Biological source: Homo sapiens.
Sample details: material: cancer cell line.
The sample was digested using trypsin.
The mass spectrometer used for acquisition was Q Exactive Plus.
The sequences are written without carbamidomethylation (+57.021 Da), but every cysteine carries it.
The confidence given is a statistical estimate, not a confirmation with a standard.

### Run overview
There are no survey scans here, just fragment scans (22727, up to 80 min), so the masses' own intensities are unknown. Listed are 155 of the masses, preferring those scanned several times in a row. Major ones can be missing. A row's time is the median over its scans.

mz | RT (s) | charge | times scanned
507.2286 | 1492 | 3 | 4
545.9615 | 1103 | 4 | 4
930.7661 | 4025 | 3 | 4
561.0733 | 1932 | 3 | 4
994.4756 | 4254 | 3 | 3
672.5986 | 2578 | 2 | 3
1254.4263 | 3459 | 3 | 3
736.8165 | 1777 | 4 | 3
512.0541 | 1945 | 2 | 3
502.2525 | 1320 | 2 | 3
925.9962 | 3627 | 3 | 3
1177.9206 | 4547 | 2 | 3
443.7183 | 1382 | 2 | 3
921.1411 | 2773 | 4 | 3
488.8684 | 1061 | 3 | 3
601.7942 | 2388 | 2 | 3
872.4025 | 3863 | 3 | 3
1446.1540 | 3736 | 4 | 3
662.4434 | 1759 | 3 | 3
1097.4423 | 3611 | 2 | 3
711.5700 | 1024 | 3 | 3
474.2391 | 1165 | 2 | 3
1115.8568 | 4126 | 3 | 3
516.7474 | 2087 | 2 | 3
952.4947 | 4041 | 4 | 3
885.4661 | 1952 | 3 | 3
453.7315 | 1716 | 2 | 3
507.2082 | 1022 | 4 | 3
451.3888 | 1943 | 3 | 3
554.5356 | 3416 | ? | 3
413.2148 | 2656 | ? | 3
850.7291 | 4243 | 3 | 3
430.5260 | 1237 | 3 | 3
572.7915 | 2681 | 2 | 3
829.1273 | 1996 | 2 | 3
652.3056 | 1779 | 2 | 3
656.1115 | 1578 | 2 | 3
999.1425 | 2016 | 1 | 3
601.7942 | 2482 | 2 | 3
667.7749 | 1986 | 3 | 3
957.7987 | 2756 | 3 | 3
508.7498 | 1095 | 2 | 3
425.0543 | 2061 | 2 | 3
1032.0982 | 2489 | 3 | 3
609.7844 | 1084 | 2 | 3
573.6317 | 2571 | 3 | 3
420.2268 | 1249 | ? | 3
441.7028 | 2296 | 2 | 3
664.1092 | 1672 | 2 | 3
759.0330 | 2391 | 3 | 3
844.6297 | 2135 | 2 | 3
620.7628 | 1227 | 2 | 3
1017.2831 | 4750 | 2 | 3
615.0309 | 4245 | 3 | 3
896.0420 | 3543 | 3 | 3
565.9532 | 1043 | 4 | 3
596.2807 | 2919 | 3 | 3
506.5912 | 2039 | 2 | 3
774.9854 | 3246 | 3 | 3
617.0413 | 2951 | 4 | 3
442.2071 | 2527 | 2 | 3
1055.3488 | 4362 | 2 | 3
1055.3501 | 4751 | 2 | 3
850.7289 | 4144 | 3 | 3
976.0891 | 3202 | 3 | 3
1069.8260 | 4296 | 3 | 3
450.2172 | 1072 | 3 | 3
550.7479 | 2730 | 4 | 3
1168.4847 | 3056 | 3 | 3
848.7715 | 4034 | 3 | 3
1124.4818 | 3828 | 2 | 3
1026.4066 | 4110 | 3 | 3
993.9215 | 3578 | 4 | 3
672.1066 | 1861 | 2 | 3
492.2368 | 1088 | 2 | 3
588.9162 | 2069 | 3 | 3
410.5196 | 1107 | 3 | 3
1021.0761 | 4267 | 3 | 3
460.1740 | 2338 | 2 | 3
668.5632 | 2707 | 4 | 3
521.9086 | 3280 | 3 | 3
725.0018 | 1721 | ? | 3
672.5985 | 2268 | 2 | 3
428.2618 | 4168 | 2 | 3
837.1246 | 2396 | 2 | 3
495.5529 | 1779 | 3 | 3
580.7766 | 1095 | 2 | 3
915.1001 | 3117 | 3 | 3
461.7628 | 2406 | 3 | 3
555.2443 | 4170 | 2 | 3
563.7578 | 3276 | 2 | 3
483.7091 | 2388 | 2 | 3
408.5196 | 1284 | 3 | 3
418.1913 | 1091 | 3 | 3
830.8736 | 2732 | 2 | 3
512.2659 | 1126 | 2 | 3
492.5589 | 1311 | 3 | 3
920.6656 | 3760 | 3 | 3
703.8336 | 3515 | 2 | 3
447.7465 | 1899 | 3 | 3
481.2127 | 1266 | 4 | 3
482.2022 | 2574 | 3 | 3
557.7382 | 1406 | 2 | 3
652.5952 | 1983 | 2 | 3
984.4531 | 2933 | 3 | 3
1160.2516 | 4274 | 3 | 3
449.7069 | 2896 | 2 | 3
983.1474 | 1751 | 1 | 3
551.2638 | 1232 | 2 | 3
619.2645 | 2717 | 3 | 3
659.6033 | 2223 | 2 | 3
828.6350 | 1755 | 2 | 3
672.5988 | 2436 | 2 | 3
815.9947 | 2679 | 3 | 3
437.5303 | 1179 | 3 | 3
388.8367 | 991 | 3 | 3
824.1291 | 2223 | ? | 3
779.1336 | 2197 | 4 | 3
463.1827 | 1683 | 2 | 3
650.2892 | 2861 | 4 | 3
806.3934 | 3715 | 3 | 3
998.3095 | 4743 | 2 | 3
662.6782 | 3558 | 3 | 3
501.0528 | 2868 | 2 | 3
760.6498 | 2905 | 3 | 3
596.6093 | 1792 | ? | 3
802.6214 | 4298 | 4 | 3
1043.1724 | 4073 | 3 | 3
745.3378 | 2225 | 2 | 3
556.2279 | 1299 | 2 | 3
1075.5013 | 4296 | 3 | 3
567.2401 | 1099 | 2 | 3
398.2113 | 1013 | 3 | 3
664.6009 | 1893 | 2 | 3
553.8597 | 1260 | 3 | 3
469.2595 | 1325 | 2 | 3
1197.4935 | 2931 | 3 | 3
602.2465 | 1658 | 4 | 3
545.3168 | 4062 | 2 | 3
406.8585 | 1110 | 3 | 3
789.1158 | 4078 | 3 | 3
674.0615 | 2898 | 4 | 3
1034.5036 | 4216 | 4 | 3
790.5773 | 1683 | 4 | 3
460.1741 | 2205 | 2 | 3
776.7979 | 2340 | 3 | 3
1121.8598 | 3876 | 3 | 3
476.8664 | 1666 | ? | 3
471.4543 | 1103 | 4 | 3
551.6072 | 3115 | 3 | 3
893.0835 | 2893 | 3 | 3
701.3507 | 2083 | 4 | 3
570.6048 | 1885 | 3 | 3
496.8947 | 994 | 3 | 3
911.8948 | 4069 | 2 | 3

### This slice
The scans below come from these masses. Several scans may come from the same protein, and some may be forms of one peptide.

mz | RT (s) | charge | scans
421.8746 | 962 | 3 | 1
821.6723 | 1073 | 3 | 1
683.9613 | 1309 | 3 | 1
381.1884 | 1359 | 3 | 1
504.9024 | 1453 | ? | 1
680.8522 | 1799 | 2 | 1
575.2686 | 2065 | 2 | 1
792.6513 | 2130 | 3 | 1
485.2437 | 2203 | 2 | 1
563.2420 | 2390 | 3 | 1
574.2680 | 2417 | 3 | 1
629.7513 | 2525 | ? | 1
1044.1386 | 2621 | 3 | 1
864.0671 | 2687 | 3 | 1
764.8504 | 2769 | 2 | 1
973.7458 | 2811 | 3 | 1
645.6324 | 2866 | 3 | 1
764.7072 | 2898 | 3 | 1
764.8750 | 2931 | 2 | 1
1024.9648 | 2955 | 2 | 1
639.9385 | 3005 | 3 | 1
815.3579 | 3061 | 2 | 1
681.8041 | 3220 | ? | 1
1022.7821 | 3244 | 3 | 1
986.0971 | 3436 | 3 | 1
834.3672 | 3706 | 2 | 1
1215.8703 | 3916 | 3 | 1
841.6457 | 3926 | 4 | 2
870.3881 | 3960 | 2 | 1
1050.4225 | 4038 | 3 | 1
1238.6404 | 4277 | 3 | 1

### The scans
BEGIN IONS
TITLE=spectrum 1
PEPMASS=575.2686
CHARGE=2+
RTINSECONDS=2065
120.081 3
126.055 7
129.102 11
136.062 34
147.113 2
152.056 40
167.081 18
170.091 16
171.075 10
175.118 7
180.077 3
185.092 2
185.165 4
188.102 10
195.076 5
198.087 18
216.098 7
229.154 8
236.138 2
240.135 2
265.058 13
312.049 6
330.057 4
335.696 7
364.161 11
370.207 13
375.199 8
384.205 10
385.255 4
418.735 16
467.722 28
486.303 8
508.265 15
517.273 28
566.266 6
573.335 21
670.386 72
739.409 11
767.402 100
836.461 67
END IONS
Fragment assignments:
229.15 y2 +PI
385.26 y3 +R
486.30 y4 +T
573.34 y5 +S
670.39 y6 +P
335.70 y6++
467.72 y8++ +PS(+79.97)
216.10 b2 +QS
739.41 y7-H3PO4
370.21 y7-H3PO4++
836.46 y8-H3PO4
418.74 y8-H3PO4++
198.09 b2-H2O
188.10 a2
566.27 precursor-H2O++
167.08 SP-H2O internal
185.09 SP internal
265.06 PS(+79.97) internal
What it could be:
* QSPS(+79.97)PSTRPI | near certain
From: Serine/arginine repetitive matrix protein 1 (SRRM1, Q8IYB3)

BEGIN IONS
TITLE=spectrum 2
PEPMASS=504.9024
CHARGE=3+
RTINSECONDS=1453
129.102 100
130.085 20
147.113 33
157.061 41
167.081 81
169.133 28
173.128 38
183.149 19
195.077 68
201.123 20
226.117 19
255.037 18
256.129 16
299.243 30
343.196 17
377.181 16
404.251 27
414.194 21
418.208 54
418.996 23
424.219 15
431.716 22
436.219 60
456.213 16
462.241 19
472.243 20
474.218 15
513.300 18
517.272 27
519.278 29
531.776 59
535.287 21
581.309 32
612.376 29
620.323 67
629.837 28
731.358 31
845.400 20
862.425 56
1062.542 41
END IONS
Fragment assignments:
147.11 y1 +K
404.25 y3 +KE
519.28 y4 +D
620.32 y5 +T
862.43 y7 +NQ
431.72 y7++
1062.54 y9 +TV
531.78 y9++
581.31 y10++ +V
629.84 y11++ +P
255.04 b2 +SS(+79.97)
129.10 y1-H2O
130.09 y1-NH3
731.36 y6-NH3
845.40 y7-NH3
157.06 b2-H3PO4
472.24 precursor-H3PO4+++
173.13 VT-CO internal
201.12 VT internal
474.22 TDKE internal
What it could be:
* SS(+79.97)PVTVNQTDKEK | likely
* S(+79.97)SPVTVNQTDKEK | long shot
Too few site-determining ions to place the modification firmly.
From: Neuron navigator 3 (NAV3, Q8IVL0)

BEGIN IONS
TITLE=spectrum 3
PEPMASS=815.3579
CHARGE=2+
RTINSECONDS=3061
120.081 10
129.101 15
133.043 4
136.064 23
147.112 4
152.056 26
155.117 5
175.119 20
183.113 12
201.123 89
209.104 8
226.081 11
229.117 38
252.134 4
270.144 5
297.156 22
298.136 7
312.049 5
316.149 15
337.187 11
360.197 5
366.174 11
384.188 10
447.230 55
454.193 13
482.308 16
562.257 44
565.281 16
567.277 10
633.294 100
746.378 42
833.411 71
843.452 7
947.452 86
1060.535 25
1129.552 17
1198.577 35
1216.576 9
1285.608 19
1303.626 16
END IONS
Fragment assignments:
175.12 y1 +R
360.20 y3 +NA
447.23 y4 +S
562.26 y5 +D
633.29 y6 +A
746.38 y7 +L
833.41 y8 +S
947.45 y9 +N
1060.54 y10 +L
229.12 b2 +DI
316.15 b3 +S
1129.55 y11-H3PO4
565.28 y11-H3PO4++
1303.63 y13-H3PO4
298.14 b3-H2O
201.12 a2
What it could be:
* DISSS(+79.97)LNSLADSNAR | very likely
From: Metastasis-associated protein MTA2 (MTA2, O94776)

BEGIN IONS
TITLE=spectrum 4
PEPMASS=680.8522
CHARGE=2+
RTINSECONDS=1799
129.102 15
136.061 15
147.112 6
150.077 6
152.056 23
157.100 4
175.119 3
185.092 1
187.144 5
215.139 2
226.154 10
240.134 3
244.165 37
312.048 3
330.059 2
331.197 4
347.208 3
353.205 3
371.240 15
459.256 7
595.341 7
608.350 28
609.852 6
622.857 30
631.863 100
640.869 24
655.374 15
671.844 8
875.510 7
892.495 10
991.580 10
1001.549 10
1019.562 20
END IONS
Fragment assignments:
147.11 y1 +K
244.17 y2 +P
331.20 y3 +S
459.26 y5 +AG
655.37 y7 +PV
215.14 b2 +TI
371.24 b3 +R
129.10 y1-H2O
226.15 y2-H2O
892.50 y10-H3PO4
608.35 b6-H3PO4
353.21 b7-H3PO4++
875.51 b9-H3PO4
1019.56 b11-H3PO4
187.14 a2
631.86 precursor-H3PO4++
671.84 precursor-H2O++
185.09 SP internal
What it could be:
* TIRPAS(+79.97)PVAGSPK | near certain
From: Bifunctional coenzyme A synthase (COASY, Q13057)

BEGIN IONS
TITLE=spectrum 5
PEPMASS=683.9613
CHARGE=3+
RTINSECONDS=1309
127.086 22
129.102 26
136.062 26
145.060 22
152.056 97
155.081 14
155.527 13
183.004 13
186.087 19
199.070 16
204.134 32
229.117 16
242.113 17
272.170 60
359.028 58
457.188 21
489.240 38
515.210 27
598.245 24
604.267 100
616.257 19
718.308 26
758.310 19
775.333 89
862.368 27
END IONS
Fragment assignments:
204.13 y2 +GK
489.24 y5 +GNN
604.27 y6 +N(+0.98)
718.31 y7 +N
775.33 y8 +G
862.37 y9 +S
155.08 b2 +GP
242.11 b3 +S
515.21 b6 +GTD
616.26 b7 +T
129.10 y1-H2O
758.31 y8-NH3
598.25 b7-H2O
127.09 a2
145.06 SG internal
186.09 GQ internal
What it could be:
* GPSGTDTVSGQSNSGNN(+0.98)GNNGK | likely
* GPSGTDTVSGQSNSGNNGNN(+0.98)GK | long shot
Too few site-determining ions to place the modification firmly.
From: Trinucleotide repeat-containing gene 6B protein (TNRC6B, Q9UPQ9)

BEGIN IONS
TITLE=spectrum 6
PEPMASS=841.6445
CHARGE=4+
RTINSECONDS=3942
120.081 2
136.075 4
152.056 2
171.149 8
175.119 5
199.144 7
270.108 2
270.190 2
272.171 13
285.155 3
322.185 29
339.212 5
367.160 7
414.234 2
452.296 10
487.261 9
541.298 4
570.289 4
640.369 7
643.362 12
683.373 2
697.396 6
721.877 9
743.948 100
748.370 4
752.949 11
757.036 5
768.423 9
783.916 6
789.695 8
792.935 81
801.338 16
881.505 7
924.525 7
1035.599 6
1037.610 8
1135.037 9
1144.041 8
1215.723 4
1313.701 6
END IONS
Fragment assignments: -
What it could be: no reliable match

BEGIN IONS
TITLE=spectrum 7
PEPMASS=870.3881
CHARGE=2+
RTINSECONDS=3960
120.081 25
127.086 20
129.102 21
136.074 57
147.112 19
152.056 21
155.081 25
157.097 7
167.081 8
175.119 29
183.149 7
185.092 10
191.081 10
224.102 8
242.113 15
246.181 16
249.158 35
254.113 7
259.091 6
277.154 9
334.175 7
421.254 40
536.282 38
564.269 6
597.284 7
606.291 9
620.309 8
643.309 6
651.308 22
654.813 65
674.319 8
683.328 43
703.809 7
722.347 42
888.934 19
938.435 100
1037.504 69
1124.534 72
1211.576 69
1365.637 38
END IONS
Fragment assignments:
175.12 y1 +R
421.25 y3 +FV
536.28 y4 +D
651.31 y5 +D
722.35 y6 +A
703.81 y12++
277.15 b2 +LY
334.18 b3 +G
938.44 y8-H3PO4
1037.50 y9-H3PO4
1124.53 y10-H3PO4
1211.58 y11-H3PO4
606.29 y11-H3PO4++
654.81 y12-H3PO4++
1365.64 y13-H3PO4
683.33 y13-H3PO4++
249.16 a2
127.09 GP-CO internal
155.08 GP internal
157.10 PS-CO internal
167.08 PS-H2O internal
185.09 PS internal
224.10 GPS-H2O internal
242.11 GPS internal
120.08 imm F
136.07 imm Y
What it could be:
* LYGPSSVS(+79.97)FADDFVR | near certain
From: Serpin H1 (SERPINH1, P50454)

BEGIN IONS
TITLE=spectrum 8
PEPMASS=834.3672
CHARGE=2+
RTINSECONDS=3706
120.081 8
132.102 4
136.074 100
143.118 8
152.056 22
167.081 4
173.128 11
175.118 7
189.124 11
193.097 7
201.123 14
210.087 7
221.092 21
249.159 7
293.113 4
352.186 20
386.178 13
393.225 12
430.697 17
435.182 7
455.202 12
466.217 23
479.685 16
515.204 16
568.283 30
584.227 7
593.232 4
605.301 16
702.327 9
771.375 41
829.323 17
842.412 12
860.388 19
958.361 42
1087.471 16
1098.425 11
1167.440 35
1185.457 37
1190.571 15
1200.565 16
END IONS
Fragment assignments:
132.10 y1 +I
189.12 y2 +G
352.19 y3 +Y
386.18 b3 +RND
829.32 b6 +S(+79.97)IY
958.36 b7 +E
479.69 b7++
515.20 b8++ +A
455.20 b4-H3PO4
568.28 b5-H3PO4
860.39 b7-H3PO4
430.70 b7-H3PO4++
466.22 b8-H3PO4++
1098.43 b9-H2O
1185.46 b10-H2O
593.23 b10-H2O++
173.13 SL-CO internal
193.10 YG-CO internal
201.12 SL internal
221.09 YG internal
293.11 YE internal
136.07 imm Y
What it could be:
* RNDS(+79.97)IYEASSLYGI | near certain
From: Multivesicular body subunit 12A (MVB12A, Q96EY5)

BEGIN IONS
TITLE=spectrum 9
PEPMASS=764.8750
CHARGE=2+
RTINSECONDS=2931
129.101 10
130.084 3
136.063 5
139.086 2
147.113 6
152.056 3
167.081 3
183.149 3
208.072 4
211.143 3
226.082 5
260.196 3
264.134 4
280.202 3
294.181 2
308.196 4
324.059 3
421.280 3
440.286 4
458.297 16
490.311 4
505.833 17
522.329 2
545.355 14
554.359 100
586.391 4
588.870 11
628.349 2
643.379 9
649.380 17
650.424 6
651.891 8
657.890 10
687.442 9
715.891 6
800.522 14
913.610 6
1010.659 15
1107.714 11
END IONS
Fragment assignments:
147.11 y1 +K
260.20 y2 +L
458.30 y4 +PT
586.39 y5 +K
687.44 y6 +T
800.52 y7 +L
913.61 y8 +I
1010.66 y9 +P
505.83 y9++
1107.71 y10 +P
554.36 y10++
129.10 y1-H2O
130.08 y1-NH3
440.29 y4-H2O
545.36 y10-H2O++
588.87 y11-H3PO4++
324.06 b3-H3PO4
715.89 precursor-H3PO4++
183.15 PI-CO internal
211.14 PI internal
308.20 PPI internal
421.28 PPIL internal
522.33 PPILT internal
650.42 PPILTK internal
What it could be:
* S(+79.97)SS(+79.97)PPILTKPTLK | toss-up
* SS(+79.97)S(+79.97)PPILTKPTLK | toss-up
Too few site-determining ions to place the modification firmly.
From: Histone acetyltransferase KAT6A (KAT6A, Q92794)

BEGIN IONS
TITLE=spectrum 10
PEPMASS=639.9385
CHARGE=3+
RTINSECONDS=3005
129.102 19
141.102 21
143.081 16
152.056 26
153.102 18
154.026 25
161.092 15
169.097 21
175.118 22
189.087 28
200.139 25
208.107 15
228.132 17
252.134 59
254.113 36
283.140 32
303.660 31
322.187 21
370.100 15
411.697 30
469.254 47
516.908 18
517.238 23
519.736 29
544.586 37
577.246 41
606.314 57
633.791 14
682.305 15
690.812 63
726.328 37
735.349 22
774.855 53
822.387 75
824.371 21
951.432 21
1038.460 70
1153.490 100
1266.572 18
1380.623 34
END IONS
Fragment assignments:
175.12 y1 +R
322.19 y2 +F
469.25 y3 +F
606.31 y4 +H
303.66 y4++
735.35 y5 +E
822.39 y6 +S
411.70 y6++
951.43 y7 +E
1038.46 y8 +S
519.74 y8++
1153.49 y9 +D
577.25 y9++
1266.57 y10 +L
633.79 y10++
1380.62 y11 +N
690.81 y11++
726.33 y12++ +A
774.86 y13++ +P
516.91 y13+++
189.09 b2 +ST
370.10 b3 +T(+79.97)
161.09 a2
141.10 PA-CO internal
169.10 PA internal
200.14 NL-CO internal
228.13 NL internal
283.14 PAN internal
517.24 y13+++ 13C
What it could be:
* STT(+79.97)PANLDSESEHFFR | very likely
* S(+79.97)TTPANLDSESEHFFR | long shot
Too few site-determining ions to place the modification firmly.
From: Serine-protein kinase ATM (ATM, Q13315)

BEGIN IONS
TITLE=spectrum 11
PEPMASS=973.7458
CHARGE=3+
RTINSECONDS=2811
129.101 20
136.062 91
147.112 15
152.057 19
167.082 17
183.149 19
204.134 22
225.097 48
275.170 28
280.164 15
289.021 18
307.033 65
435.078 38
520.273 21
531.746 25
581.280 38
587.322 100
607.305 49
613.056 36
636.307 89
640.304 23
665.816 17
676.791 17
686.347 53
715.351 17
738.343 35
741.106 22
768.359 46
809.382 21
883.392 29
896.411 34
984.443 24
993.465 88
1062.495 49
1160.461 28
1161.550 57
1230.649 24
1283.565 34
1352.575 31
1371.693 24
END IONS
Fragment assignments:
147.11 y1 +K
204.13 y2 +G
275.17 y3 +A
520.27 y6 +SSA
607.31 y7 +S
738.34 y8 +M
809.38 y9 +A
896.41 y10 +S
993.47 y11 +P
1160.46 y12 +S(+79.97)
225.10 b2 +SH
640.30 b7
768.36 b8 +Q
883.39 b9 +D
984.44 b10 +T
1283.57 b13 +GNQ
129.10 y1-H2O
1062.50 y12-H3PO4
531.75 y12-H3PO4++
1161.55 y13-H3PO4
581.28 y13-H3PO4++
1371.69 y15-H3PO4
686.35 y15-H3PO4++
1352.58 b14-H3PO4
676.79 b14-H3PO4++
What it could be:
* SHSTGGLQDTGNQS(+79.97)PLVS(+79.97)PSAMSSSAAGK | near certain
From: Neuron navigator 3 (NAV3, Q8IVL0)

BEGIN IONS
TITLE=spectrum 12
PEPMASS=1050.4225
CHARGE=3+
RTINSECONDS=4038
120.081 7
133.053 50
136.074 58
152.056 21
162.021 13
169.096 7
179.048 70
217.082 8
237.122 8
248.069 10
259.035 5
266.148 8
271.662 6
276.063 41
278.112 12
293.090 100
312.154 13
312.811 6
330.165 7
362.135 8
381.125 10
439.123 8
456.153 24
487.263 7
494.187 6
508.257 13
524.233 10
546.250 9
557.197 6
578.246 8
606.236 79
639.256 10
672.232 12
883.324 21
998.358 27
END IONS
Fragment assignments:
179.05 y1 +C
293.09 y2 +N
456.15 y3 +Y
557.20 y4 +T
672.23 y5 +D
381.13 b3 +GRS(+79.97)
606.24 b5 +PQ
276.06 y2-NH3
439.12 y3-NH3
508.26 b5-H3PO4
578.25 a5
169.10 PA internal
217.08 DT internal
266.15 PPA internal
278.11 YN internal
312.15 DTL-H2O internal
330.17 DTL internal
494.19 DTYN internal
524.23 PPAEE internal
639.26 PPAEED internal
120.08 imm F
136.07 imm Y
What it could be:
* GRS(+79.97)PQPPAEEDEDDFDDTLVAIDTYNC | very likely
From: Heterogeneous nuclear ribonucleoprotein U-like protein 1 (HNRNPUL1, Q9BUJ2)

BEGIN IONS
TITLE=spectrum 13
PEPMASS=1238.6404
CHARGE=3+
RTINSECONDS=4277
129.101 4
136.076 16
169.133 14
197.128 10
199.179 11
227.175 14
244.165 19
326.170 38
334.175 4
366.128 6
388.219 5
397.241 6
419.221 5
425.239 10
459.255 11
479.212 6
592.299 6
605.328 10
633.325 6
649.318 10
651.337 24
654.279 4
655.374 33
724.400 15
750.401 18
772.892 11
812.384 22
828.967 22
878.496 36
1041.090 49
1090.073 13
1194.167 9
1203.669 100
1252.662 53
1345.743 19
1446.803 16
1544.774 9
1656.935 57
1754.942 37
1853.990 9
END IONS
Compared with scan 4, the neutral mass is about 2353.21 Da heavier. Recurring here: scan 4's y2, y5 and y7.
Fragment assignments:
244.17 y2 +PK
388.22 y4 +GS
459.26 y5 +A
655.37 y7 +PV
1544.77 y15
772.89 y15++
1754.94 y17 +PL
1853.99 y18 +V
1090.07 y21++ +PLD
1252.66 y24++ +PVE
227.18 b2 +LL
592.30 b5 +YSD
812.38 b7 +YG
129.10 y1-H2O
724.40 y8-H3PO4
1446.80 y15-H3PO4
1656.94 y17-H3PO4
828.97 y17-H3PO4++
878.50 y18-H3PO4++
1041.09 y21-H3PO4++
1203.67 y24-H3PO4++
199.18 a2
169.13 VP-CO internal
197.13 VP internal
326.17 EVP internal
334.18 YGI internal
366.13 YSD internal
425.24 EVPV internal
479.21 LYSD internal
651.34 PVEPLD internal
136.08 imm Y
What it could be:
* LLYSDYGIGEVPVEPLDVPLPSTIRPAS(+79.97)PVAGSPK | very likely
From: Bifunctional coenzyme A synthase (COASY, Q13057)

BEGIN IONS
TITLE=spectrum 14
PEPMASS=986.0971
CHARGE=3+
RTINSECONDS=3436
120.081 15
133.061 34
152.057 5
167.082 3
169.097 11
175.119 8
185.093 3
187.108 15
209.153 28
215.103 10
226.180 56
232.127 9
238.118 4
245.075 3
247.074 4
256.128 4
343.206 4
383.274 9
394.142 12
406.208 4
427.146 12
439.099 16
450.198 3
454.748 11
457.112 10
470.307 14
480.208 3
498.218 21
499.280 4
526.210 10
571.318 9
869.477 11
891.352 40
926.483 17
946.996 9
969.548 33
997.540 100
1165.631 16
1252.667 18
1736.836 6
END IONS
Fragment assignments:
133.06 y1 +N
232.13 y2 +V
383.27 b3 +RLL
470.31 b4 +S
869.48 b9
997.54 b11 +GA
499.28 b11++
1165.63 b13 +PA
1252.67 b14 +S
215.10 y2-NH3
454.75 b10-H2O++
1736.84 b19-H3PO4
969.55 a11
167.08 SP-H2O internal
169.10 PA internal
185.09 SP internal
238.12 SPA-H2O internal
247.07 MD internal
256.13 SPA internal
394.14 FMD internal
498.22 PPSSE internal
120.08 imm F
What it could be:
* RLLSPAGSSGAPASPACSS(+79.97)PPSSEFMDVN | toss-up
* RLLSPAGSSGAPASPACS(+79.97)SPPSSEFMDVN | long shot
* RLLSPAGSSGAPASPACSSPPSS(+79.97)EFMDVN | long shot
* RLLSPAGSSGAPASPACSSPPS(+79.97)SEFMDVN | long shot
Too few site-determining ions to place the modification firmly.
From: Ubiquitin carboxyl-terminal hydrolase 11 (USP11, P51784)

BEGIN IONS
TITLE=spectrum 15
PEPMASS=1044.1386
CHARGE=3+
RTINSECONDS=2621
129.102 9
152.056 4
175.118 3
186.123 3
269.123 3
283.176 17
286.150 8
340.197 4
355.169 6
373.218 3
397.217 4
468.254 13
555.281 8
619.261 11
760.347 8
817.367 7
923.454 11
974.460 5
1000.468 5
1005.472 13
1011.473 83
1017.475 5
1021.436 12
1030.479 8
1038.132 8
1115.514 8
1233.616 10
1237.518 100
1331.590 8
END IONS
Fragment assignments:
175.12 y1 +R
1237.52 y15
619.26 y15++
760.35 y18++ +PGK
817.37 y20++ +GG
1115.51 y27++
286.15 b2 +RE
269.12 b2-NH3
355.17 b3-H3PO4
468.25 b4-H3PO4
974.46 b9-H3PO4
1011.47 precursor-H3PO4+++
1038.13 precursor-H2O+++
186.12 GK internal
283.18 PGK internal
340.20 GPGK internal
What it could be:
* RES(+79.97)LTSFGNGPLSAGGPGKPGGGGGGSGSSSMSR | very likely
From: Inositol 1,4,5-trisphosphate-gated calcium channel ITPR1 (ITPR1, Q14643)

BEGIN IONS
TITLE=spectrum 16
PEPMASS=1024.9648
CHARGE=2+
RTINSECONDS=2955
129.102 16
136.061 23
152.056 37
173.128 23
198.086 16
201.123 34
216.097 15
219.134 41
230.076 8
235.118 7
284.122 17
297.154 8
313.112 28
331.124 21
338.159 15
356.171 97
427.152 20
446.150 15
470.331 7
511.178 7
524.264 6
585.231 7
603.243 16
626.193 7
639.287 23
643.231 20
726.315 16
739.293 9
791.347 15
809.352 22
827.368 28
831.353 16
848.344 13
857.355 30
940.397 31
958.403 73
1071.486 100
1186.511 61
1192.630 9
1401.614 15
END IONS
Fragment assignments:
219.13 y2 +TV
356.17 b3 +FAH
524.26 b5 +PA
639.29 b6 +D
726.32 b7 +S
827.37 b8 +T
958.40 b9 +M
1071.49 b10 +I
1186.51 b11 +D
1401.61 b13 +TN
201.12 y2-H2O
338.16 b3-H2O
809.35 b8-H2O
940.40 b9-H2O
857.36 b16-H2O++
198.09 TN-H2O internal
216.10 TN internal
230.08 ND internal
235.12 HP internal
284.12 PAD internal
313.11 DTN-H2O internal
331.12 DTN internal
446.15 DTND internal
603.24 PADSTM internal
What it could be:
* FAHPADSTMIDTNDNTVTV | near certain
From: Muscleblind-like protein 1 (MBNL1, Q9NR56)

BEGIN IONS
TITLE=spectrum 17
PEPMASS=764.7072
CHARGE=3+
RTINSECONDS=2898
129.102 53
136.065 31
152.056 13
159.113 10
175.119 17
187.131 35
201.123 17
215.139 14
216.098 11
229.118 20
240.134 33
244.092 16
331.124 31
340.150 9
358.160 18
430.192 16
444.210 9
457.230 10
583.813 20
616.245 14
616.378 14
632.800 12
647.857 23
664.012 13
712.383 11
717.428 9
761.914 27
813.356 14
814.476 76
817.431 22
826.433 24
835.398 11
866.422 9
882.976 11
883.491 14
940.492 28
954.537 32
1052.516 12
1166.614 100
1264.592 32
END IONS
Fragment assignments:
175.12 y1 +R
616.38 y5
717.43 y6 +T
814.48 y7 +P
1052.52 y9 +AS(+79.97)
1264.59 y11 +PD
632.80 y11++
430.19 b4
954.54 y9-H3PO4
1166.61 y11-H3PO4
583.81 y11-H3PO4++
647.86 y12-H3PO4++
712.38 y13-H3PO4++
761.91 y14-H3PO4++
826.43 y15-H3PO4++
866.42 y15-H2O++
882.98 y16-H3PO4++
940.49 y17-H3PO4++
159.11 a2
201.12 SL internal
216.10 SQ internal
229.12 DL internal
244.09 QD internal
331.12 SQD internal
340.15 DLE-H2O internal
358.16 DLE internal
444.21 SQDL internal
457.23 DLEV internal
What it could be:
* VSQDLEVEKPDAS(+79.97)PTSLQLR | near certain
From: SAM and SH3 domain-containing protein 1 (SASH1, O94885)

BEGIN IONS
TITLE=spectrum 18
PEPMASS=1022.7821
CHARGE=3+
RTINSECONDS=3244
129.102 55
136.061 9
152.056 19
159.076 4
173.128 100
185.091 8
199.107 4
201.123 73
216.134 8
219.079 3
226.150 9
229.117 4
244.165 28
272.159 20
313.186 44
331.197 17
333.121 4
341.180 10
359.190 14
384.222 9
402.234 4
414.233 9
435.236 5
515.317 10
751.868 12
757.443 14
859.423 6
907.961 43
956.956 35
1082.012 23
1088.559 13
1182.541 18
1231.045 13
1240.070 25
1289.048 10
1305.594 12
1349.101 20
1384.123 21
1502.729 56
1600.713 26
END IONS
Fragment assignments:
244.17 y2 +PK
331.20 y3 +S
402.23 y4 +A
515.32 y5 +L
757.44 y7 +LE
1600.71 y14
956.96 y17++ +PSK
1289.05 y23++
201.12 b2 +SL
272.16 b3 +A
359.19 b4 +S
129.10 y1-H2O
313.19 y3-H2O
384.22 y4-H2O
1088.56 y10-H3PO4
1502.73 y14-H3PO4
751.87 y14-H3PO4++
907.96 y17-H3PO4++
1082.01 y20-H3PO4++
1240.07 y23-H3PO4++
1305.59 y24-H3PO4++
1349.10 y25-H3PO4++
341.18 b4-H2O
173.13 a2
159.08 AS internal
185.09 PS internal
199.11 TP internal
216.13 SK internal
219.08 SM internal
229.12 DL internal
333.12 SMN internal
414.23 TPSK internal
What it could be:
* SLASMNSDCSTPSKPTSES(+79.97)FDLELASPK | very likely
From: Dedicator of cytokinesis protein 2 (DOCK2, Q92608)

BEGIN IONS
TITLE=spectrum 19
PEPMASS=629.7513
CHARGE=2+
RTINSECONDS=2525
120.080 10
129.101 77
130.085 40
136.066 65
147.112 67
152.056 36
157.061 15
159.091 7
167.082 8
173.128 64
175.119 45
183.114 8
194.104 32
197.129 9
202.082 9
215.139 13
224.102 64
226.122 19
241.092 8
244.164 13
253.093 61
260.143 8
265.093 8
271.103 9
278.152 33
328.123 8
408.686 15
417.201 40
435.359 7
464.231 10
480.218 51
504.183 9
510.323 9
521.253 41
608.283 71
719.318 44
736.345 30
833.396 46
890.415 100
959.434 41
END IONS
Fragment assignments:
147.11 y1 +K
278.15 y2 +M
464.23 y3 +W
521.25 y4 +G
608.28 y5 +S
736.35 y6 +Q
833.40 y7 +P
417.20 y7++
890.42 y8 +G
202.08 b2 +NS
129.10 y1-H2O
130.09 y1-NH3
260.14 y2-H2O
719.32 y6-NH3
408.69 y7-NH3++
959.43 y9-H3PO4
480.22 y9-H3PO4++
271.10 b3-H3PO4
328.12 b4-H3PO4
159.09 imm W
What it could be:
* NSS(+79.97)GPQSGWMK | very likely
* NS(+79.97)SGPQSGWMK | long shot
Too few site-determining ions to place the modification firmly.
From: Protein SCAF11 (SCAF11, Q99590)

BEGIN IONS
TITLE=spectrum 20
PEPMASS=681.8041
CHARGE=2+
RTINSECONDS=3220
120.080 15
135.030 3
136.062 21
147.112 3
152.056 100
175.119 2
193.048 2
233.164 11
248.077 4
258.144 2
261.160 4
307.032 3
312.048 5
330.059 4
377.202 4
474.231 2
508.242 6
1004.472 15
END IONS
Fragment assignments:
147.11 y1 +K
377.20 y3 +TE
508.24 y4 +M
261.16 b2 +LF
258.14 y2-H2O
474.23 y8-H3PO4++
1004.47 y9-H3PO4
233.16 a2
120.08 imm F
What it could be:
* LFGS(+79.97)QEIMTEK | near certain
From: Histone acetyltransferase KAT6A (KAT6A, Q92794)

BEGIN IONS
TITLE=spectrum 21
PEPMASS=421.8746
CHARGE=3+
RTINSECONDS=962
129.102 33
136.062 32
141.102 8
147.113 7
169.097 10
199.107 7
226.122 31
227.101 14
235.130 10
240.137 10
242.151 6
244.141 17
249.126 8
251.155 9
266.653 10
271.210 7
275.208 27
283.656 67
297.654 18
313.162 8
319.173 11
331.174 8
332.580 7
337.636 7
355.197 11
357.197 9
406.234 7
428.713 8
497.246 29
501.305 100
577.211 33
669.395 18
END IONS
Fragment assignments:
147.11 y1 +K
275.21 y2 +K
501.31 y4 +PE
251.16 y4++
669.40 y6 +PA
244.14 b2 +SR
331.17 b3 +S
129.10 y1-H2O
242.15 y4-H2O++
313.16 b3-H2O
497.25 b5-H3PO4
577.21 b5-H2O
249.13 b5-H3PO4++
297.65 b6-H3PO4++
337.64 b6-H2O++
141.10 PA-CO internal
169.10 PA internal
199.11 PE-CO internal
227.10 PE internal
355.20 PEK internal
What it could be:
* SRSPS(+79.97)PAPEKK | toss-up
* SRS(+79.97)PSPAPEKK | toss-up
Too few site-determining ions to place the modification firmly.
From: Serine/arginine repetitive matrix protein 1 (SRRM1, Q8IYB3)

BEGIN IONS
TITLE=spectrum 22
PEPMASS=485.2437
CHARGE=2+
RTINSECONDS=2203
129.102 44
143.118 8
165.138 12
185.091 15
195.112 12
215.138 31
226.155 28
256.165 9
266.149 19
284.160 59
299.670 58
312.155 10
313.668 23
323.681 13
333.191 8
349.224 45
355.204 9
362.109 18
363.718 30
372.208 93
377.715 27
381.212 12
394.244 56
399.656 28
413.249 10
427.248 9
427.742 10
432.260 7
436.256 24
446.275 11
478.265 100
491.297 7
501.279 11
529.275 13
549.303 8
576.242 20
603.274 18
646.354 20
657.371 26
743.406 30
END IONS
Fragment assignments:
215.14 y2 +PV
576.24 y5 +PPS(+79.97)
226.16 b2 +KP
394.24 b4 +PA
491.30 b5 +P
284.16 y3-H3PO4
381.21 y4-H3PO4
478.27 y5-H3PO4
549.30 y6-H3PO4
646.35 y7-H3PO4
743.41 y8-H3PO4
657.37 b7-H3PO4
377.72 b8-H3PO4++
436.26 precursor-H3PO4++
195.11 PP internal
266.15 PPA internal
362.11 PPS(+79.97) internal
What it could be:
* KPPAPPS(+79.97)PV | near certain
From: Serine/arginine repetitive matrix protein 1 (SRRM1, Q8IYB3)

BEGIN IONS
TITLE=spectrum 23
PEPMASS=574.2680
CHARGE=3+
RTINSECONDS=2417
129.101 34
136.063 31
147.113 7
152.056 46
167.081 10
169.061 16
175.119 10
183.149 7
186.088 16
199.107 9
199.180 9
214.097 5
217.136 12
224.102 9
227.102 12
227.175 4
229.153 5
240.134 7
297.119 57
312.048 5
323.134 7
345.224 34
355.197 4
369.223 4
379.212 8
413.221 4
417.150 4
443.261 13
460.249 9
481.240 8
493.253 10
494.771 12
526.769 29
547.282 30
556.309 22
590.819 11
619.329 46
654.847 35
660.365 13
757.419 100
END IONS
Fragment assignments:
175.12 y1 +R
345.22 y3 +LG
460.25 y4 +D
547.28 y5 +S
660.37 y6 +L
757.42 y7 +P
379.21 y7++
443.26 y8++ +K
556.31 y10++ +PE
590.82 y11-H3PO4++
619.33 y12-H3PO4++
654.85 y13-H3PO4++
169.06 b2-H2O
297.12 b3-H2O
186.09 GQ internal
199.11 PE-CO internal
227.10 PE internal
355.20 PEK internal
What it could be:
* EGQAGS(+79.97)PEKPLSDLGR | near certain
From: Histone acetyltransferase KAT6A (KAT6A, Q92794) (or a close relative)

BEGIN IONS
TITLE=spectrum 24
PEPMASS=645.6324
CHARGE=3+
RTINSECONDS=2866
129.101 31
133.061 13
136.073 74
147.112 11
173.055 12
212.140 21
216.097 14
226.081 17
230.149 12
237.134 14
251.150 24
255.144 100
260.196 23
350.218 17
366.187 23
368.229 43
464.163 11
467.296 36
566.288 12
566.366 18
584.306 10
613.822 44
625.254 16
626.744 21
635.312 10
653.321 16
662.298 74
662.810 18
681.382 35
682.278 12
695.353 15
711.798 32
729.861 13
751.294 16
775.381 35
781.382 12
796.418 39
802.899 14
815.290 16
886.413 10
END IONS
Fragment assignments:
255.14 y2 +HV
368.23 y3 +L
467.30 y4 +V
566.37 y5 +V
796.42 y7 +DD
230.15 b2 +KT
625.25 b5 +S(+79.97)LD
682.28 b6 +G
237.13 y2-H2O
350.22 y3-H2O
212.14 b2-H2O
584.31 b6-H3PO4
751.29 b7-H2O
What it could be:
* KTS(+79.97)LDGSQNQDDVVLHV | very likely
* KT(+79.97)SLDGSQNQDDVVLHV | long shot
Too few site-determining ions to place the modification firmly.
From: Neuron navigator 3 (NAV3, Q8IVL0)

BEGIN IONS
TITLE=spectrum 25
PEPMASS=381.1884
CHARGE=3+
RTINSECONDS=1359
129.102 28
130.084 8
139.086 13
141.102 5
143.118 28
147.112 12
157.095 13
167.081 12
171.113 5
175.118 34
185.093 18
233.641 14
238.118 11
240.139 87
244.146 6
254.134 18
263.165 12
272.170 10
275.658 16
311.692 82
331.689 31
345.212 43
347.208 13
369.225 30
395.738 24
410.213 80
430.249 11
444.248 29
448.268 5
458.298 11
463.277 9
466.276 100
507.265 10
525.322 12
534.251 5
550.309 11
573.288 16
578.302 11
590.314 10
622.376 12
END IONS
Fragment assignments:
175.12 y1 +R
525.32 y4 +PPR
263.17 y4++
622.38 y5 +P
311.69 y5++
347.21 y6++ +A
395.74 y7++ +P
185.09 b2 +SP
430.25 y8-H3PO4++
167.08 b2-H2O
157.10 a2
448.27 PPPR internal
What it could be:
* SPS(+79.97)PAPPPRR | very likely
* S(+79.97)PSPAPPPRR | long shot
Too few site-determining ions to place the modification firmly.
From: Serine/arginine repetitive matrix protein 1 (SRRM1, Q8IYB3)

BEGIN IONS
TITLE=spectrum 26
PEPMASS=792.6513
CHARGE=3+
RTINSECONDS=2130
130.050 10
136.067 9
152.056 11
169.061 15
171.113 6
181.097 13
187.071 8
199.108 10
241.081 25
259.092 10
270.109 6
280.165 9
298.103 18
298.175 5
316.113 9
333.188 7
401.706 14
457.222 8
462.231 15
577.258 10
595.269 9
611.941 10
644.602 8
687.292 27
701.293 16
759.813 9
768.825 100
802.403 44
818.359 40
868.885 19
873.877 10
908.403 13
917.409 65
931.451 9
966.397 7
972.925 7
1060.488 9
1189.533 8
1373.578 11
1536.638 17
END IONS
Fragment assignments:
333.19 y3 +SAR
462.23 y4 +E
577.26 y5 +D
802.40 y7 +PK
401.71 y7++
931.45 y8 +E
1060.49 y9 +E
1189.53 y10 +E
595.27 y10++
966.40 y16++
187.07 b2 +EG
316.11 b3 +E
457.22 y8-H2O++
1373.58 y12-H3PO4
687.29 y12-H3PO4++
1536.64 y13-H3PO4
768.83 y13-H3PO4++
818.36 y14-H3PO4++
868.89 y15-H3PO4++
917.41 y16-H3PO4++
169.06 b2-H2O
298.10 b3-H2O
171.11 PT-CO internal
181.10 PT-H2O internal
199.11 PT internal
241.08 EE-H2O internal
259.09 EE internal
280.17 PTV-H2O internal
298.18 PTV internal
What it could be:
* EGEEPTVYS(+79.97)DEEEPKDESAR | near certain
From: Membrane-associated progesterone receptor component 1 (PGRMC1, O00264)

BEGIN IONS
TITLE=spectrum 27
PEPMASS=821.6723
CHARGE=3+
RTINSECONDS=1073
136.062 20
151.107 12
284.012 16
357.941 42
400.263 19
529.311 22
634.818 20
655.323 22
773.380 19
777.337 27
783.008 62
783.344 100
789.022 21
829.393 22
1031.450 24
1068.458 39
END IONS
Fragment assignments:
400.26 y3 +RPK
529.31 y4 +E
773.38 y6 +ED
655.32 b5
829.39 b7 +SS
1031.45 b9 +SD
789.02 precursor-H3PO4+++
What it could be:
* RQNQQSSSDSGSSSSS(+79.97)EDERPK | long shot
* RQNQQSSSDSGSSS(+79.97)SSEDERPK | long shot
* RQNQQSSSDSGS(+79.97)SSSSEDERPK | long shot
* RQNQQSSSDSGSS(+79.97)SSSEDERPK | long shot
Too few site-determining ions to place the modification firmly.
From: Serine/arginine repetitive matrix protein 1 (SRRM1, Q8IYB3), if the peptide is right

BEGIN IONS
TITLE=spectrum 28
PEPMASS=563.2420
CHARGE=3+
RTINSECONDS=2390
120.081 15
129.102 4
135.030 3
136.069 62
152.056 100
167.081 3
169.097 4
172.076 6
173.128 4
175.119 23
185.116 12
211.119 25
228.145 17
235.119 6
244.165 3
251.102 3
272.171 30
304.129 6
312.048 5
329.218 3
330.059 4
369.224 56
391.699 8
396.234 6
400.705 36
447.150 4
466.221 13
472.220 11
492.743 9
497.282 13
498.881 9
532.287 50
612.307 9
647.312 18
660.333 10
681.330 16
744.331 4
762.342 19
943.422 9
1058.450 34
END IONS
Fragment assignments:
175.12 y1 +R
272.17 y2 +P
369.22 y3 +P
185.12 y3++
532.29 y4 +Y
647.31 y5 +D
762.34 y6 +D
228.15 b2 +AR
396.23 b4 +PA
497.28 b5 +T
612.31 b6 +D
744.33 y6-H2O
211.12 b2-NH3
681.33 b7-H3PO4
943.42 b9-H3PO4
472.22 b9-H3PO4++
1058.45 b10-H3PO4
169.10 PA internal
120.08 imm F
What it could be:
* ARPATDS(+79.97)FDDYPPR | near certain
From: Eukaryotic translation initiation factor 4B (EIF4B, P23588)

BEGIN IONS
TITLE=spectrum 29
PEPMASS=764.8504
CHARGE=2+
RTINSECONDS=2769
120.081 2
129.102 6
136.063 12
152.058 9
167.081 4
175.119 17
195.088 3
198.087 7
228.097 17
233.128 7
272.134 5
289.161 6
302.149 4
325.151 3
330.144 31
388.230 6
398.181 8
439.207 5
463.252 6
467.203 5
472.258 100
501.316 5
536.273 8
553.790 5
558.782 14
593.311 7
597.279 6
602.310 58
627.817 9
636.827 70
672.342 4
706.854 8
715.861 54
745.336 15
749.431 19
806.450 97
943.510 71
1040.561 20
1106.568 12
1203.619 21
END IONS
Fragment assignments:
175.12 y1 +R
289.16 y2 +N
388.23 y3 +V
501.32 y4 +I
749.43 y6 +FT
806.45 y7 +G
943.51 y8 +H
472.26 y8++
1106.57 y9 +Y
553.79 y9++
1203.62 y10 +P
602.31 y10++
272.13 y2-NH3
463.25 y8-H2O++
593.31 y10-H2O++
636.83 y11-H3PO4++
672.34 y12-H3PO4++
228.10 b3-H3PO4
325.15 b4-H3PO4
715.86 precursor-H3PO4++
195.09 HG internal
398.18 PYH internal
120.08 imm F
What it could be:
* SAS(+79.97)PYHGFTIVNR | near certain
From: mRNA-decapping enzyme 1A (DCP1A, Q9NPI6)

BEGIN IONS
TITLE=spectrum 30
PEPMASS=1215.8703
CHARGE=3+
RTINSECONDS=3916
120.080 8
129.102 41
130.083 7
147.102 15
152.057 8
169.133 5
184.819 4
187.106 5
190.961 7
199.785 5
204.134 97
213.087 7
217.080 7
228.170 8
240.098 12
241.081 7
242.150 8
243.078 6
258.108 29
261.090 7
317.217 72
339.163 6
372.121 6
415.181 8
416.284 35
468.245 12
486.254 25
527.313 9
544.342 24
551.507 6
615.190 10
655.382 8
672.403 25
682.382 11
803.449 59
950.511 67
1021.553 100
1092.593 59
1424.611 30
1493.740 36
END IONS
Fragment assignments:
204.13 y2 +GK
317.22 y3 +I
416.28 y4 +V
544.34 y5 +Q
672.40 y6 +Q
803.45 y7 +M
950.51 y8 +F
1021.55 y9 +A
1092.59 y10 +A
1493.74 y14
228.17 b2 +VK
486.25 b4 +EE
682.38 b6 +PV
129.10 y1-H2O
187.11 y2-NH3
527.31 y5-NH3
655.38 y6-NH3
468.25 b4-H2O
1424.61 b13-H3PO4
217.08 ES internal
240.10 QE-H2O internal
242.15 QI internal
243.08 EM-H2O internal
258.11 QE internal
261.09 EM internal
120.08 imm F
What it could be:
* VKEEPVDS(+79.97)DEDAQIQEMESGEQAAFMQQVIGK | very likely
From: a variant or close relative of Histone deacetylase 9 (HDAC9, Q9UKV0)

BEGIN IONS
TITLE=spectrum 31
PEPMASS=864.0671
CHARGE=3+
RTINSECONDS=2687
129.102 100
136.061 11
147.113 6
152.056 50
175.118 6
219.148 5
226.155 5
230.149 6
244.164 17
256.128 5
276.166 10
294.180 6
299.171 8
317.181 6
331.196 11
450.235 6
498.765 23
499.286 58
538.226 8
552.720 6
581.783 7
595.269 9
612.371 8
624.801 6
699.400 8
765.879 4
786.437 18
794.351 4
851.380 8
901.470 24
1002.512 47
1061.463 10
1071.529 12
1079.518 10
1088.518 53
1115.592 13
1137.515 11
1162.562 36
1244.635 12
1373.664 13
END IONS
Fragment assignments:
147.11 y1 +K
244.16 y2 +P
331.20 y3 +S
499.29 y5 +PA
612.37 y6 +L
699.40 y7 +S
786.44 y8 +S
901.47 y9 +D
1002.51 y10 +T
1115.59 y11 +L
1244.64 y12 +E
1373.66 y13 +E
1137.52 y21++
317.18 b3 +STK
552.72 b10++
129.10 y1-H2O
226.16 y2-H2O
1088.52 y21-H3PO4++
299.17 b3-H2O
624.80 b12-H3PO4++
230.15 TK internal
256.13 PAS internal
What it could be:
* STKPPS(+79.97)SHSDIEELTDSSLPASPK | toss-up
* STKPPSS(+79.97)HSDIEELTDSSLPASPK | long shot
* STKPPSSHS(+79.97)DIEELTDSSLPASPK | long shot
Too few site-determining ions to place the modification firmly.
From: Neuron navigator 3 (NAV3, Q8IVL0)

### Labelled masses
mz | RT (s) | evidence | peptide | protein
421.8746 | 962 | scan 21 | SRSPS(+79.97)PAPEKK (site uncertain) | SRRM1
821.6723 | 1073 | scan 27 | RQNQQSSSDSGSSSSS(+79.97)EDERPK (only a guess) | SRRM1, if the peptide is right
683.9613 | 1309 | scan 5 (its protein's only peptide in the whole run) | GPSGTDTVSGQSNSGNN(+0.98)GNNGK (site uncertain) | TNRC6B (rests on one peptide)
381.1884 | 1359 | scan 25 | SPS(+79.97)PAPPPRR (site uncertain) | SRRM1
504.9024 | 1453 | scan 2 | SS(+79.97)PVTVNQTDKEK (site uncertain) | NAV3
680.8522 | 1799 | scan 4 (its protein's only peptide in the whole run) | TIRPAS(+79.97)PVAGSPK | COASY (rests on one peptide)
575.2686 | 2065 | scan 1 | QSPS(+79.97)PSTRPI | SRRM1
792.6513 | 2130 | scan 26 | EGEEPTVYS(+79.97)DEEEPKDESAR | PGRMC1
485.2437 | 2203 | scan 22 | KPPAPPS(+79.97)PV | SRRM1
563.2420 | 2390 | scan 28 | ARPATDS(+79.97)FDDYPPR | EIF4B
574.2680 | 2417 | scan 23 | EGQAGS(+79.97)PEKPLSDLGR | KAT6A (or a close relative)
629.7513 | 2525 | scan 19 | NSS(+79.97)GPQSGWMK (site uncertain) | SCAF11
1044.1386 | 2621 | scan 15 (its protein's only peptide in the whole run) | RES(+79.97)LTSFGNGPLSAGGPGKPGGGGGGSGSSSMSR | ITPR1 (rests on one peptide)
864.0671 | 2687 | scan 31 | STKPPS(+79.97)SHSDIEELTDSSLPASPK (site uncertain) | NAV3
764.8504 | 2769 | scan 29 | SAS(+79.97)PYHGFTIVNR | DCP1A
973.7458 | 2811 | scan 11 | SHSTGGLQDTGNQS(+79.97)PLVS(+79.97)PSAMSSSAAGK | NAV3
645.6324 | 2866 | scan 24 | KTS(+79.97)LDGSQNQDDVVLHV (site uncertain) | NAV3
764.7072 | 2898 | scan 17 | VSQDLEVEKPDAS(+79.97)PTSLQLR | SASH1
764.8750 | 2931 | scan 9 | S(+79.97)SS(+79.97)PPILTKPTLK (site uncertain) | KAT6A
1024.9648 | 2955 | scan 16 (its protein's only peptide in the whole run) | FAHPADSTMIDTNDNTVTV | MBNL1 (rests on one peptide)
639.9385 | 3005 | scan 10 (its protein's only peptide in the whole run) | STT(+79.97)PANLDSESEHFFR (site uncertain) | ATM (rests on one peptide)
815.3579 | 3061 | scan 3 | DISSS(+79.97)LNSLADSNAR | MTA2
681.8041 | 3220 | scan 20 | LFGS(+79.97)QEIMTEK | KAT6A
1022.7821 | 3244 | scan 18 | SLASMNSDCSTPSKPTSES(+79.97)FDLELASPK | DOCK2
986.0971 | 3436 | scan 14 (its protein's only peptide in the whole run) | RLLSPAGSSGAPASPACSS(+79.97)PPSSEFMDVN (site uncertain) | USP11 (rests on one peptide)
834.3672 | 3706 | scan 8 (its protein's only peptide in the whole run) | RNDS(+79.97)IYEASSLYGI | MVB12A (rests on one peptide)
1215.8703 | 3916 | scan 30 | VKEEPVDS(+79.97)DEDAQIQEMESGEQAAFMQQVIGK | a variant or close relative of HDAC9
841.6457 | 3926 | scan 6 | unknown | -
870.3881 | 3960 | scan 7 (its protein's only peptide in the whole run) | LYGPSSVS(+79.97)FADDFVR | SERPINH1 (rests on one peptide)
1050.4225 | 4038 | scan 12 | GRS(+79.97)PQPPAEEDEDDFDDTLVAIDTYNC | HNRNPUL1
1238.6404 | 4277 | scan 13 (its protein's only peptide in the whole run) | LLYSDYGIGEVPVEPLDVPLPSTIRPAS(+79.97)PVAGSPK | COASY (rests on one peptide)

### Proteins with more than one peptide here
- Scans 1, 21, 22 and 25: 4 peptides of Serine/arginine repetitive matrix protein 1 (SRRM1, Q8IYB3). These scans cover residues 207-217, 560-569, 712-721 and 763-771 of its 904 residues. Scan 27 may belong here too.
- Scans 2, 11, 24 and 31: 4 peptides of Neuron navigator 3 (NAV3, Q8IVL0). These scans cover residues 1111-1127, 1189-1201, 1446-1474 and 1722-1745 of its 2385 residues.
- Scans 4 and 13: 2 peptides of Bifunctional coenzyme A synthase (COASY, Q13057). These scans cover residues 151-185 of its 564 residues.
- Scans 9, 20 and 23: 3 peptides of Histone acetyltransferase KAT6A (KAT6A, Q92794). These scans cover residues 470-480, 673-688 and 999-1011 of its 2004 residues. 1 of the peptides could also come from a close relative.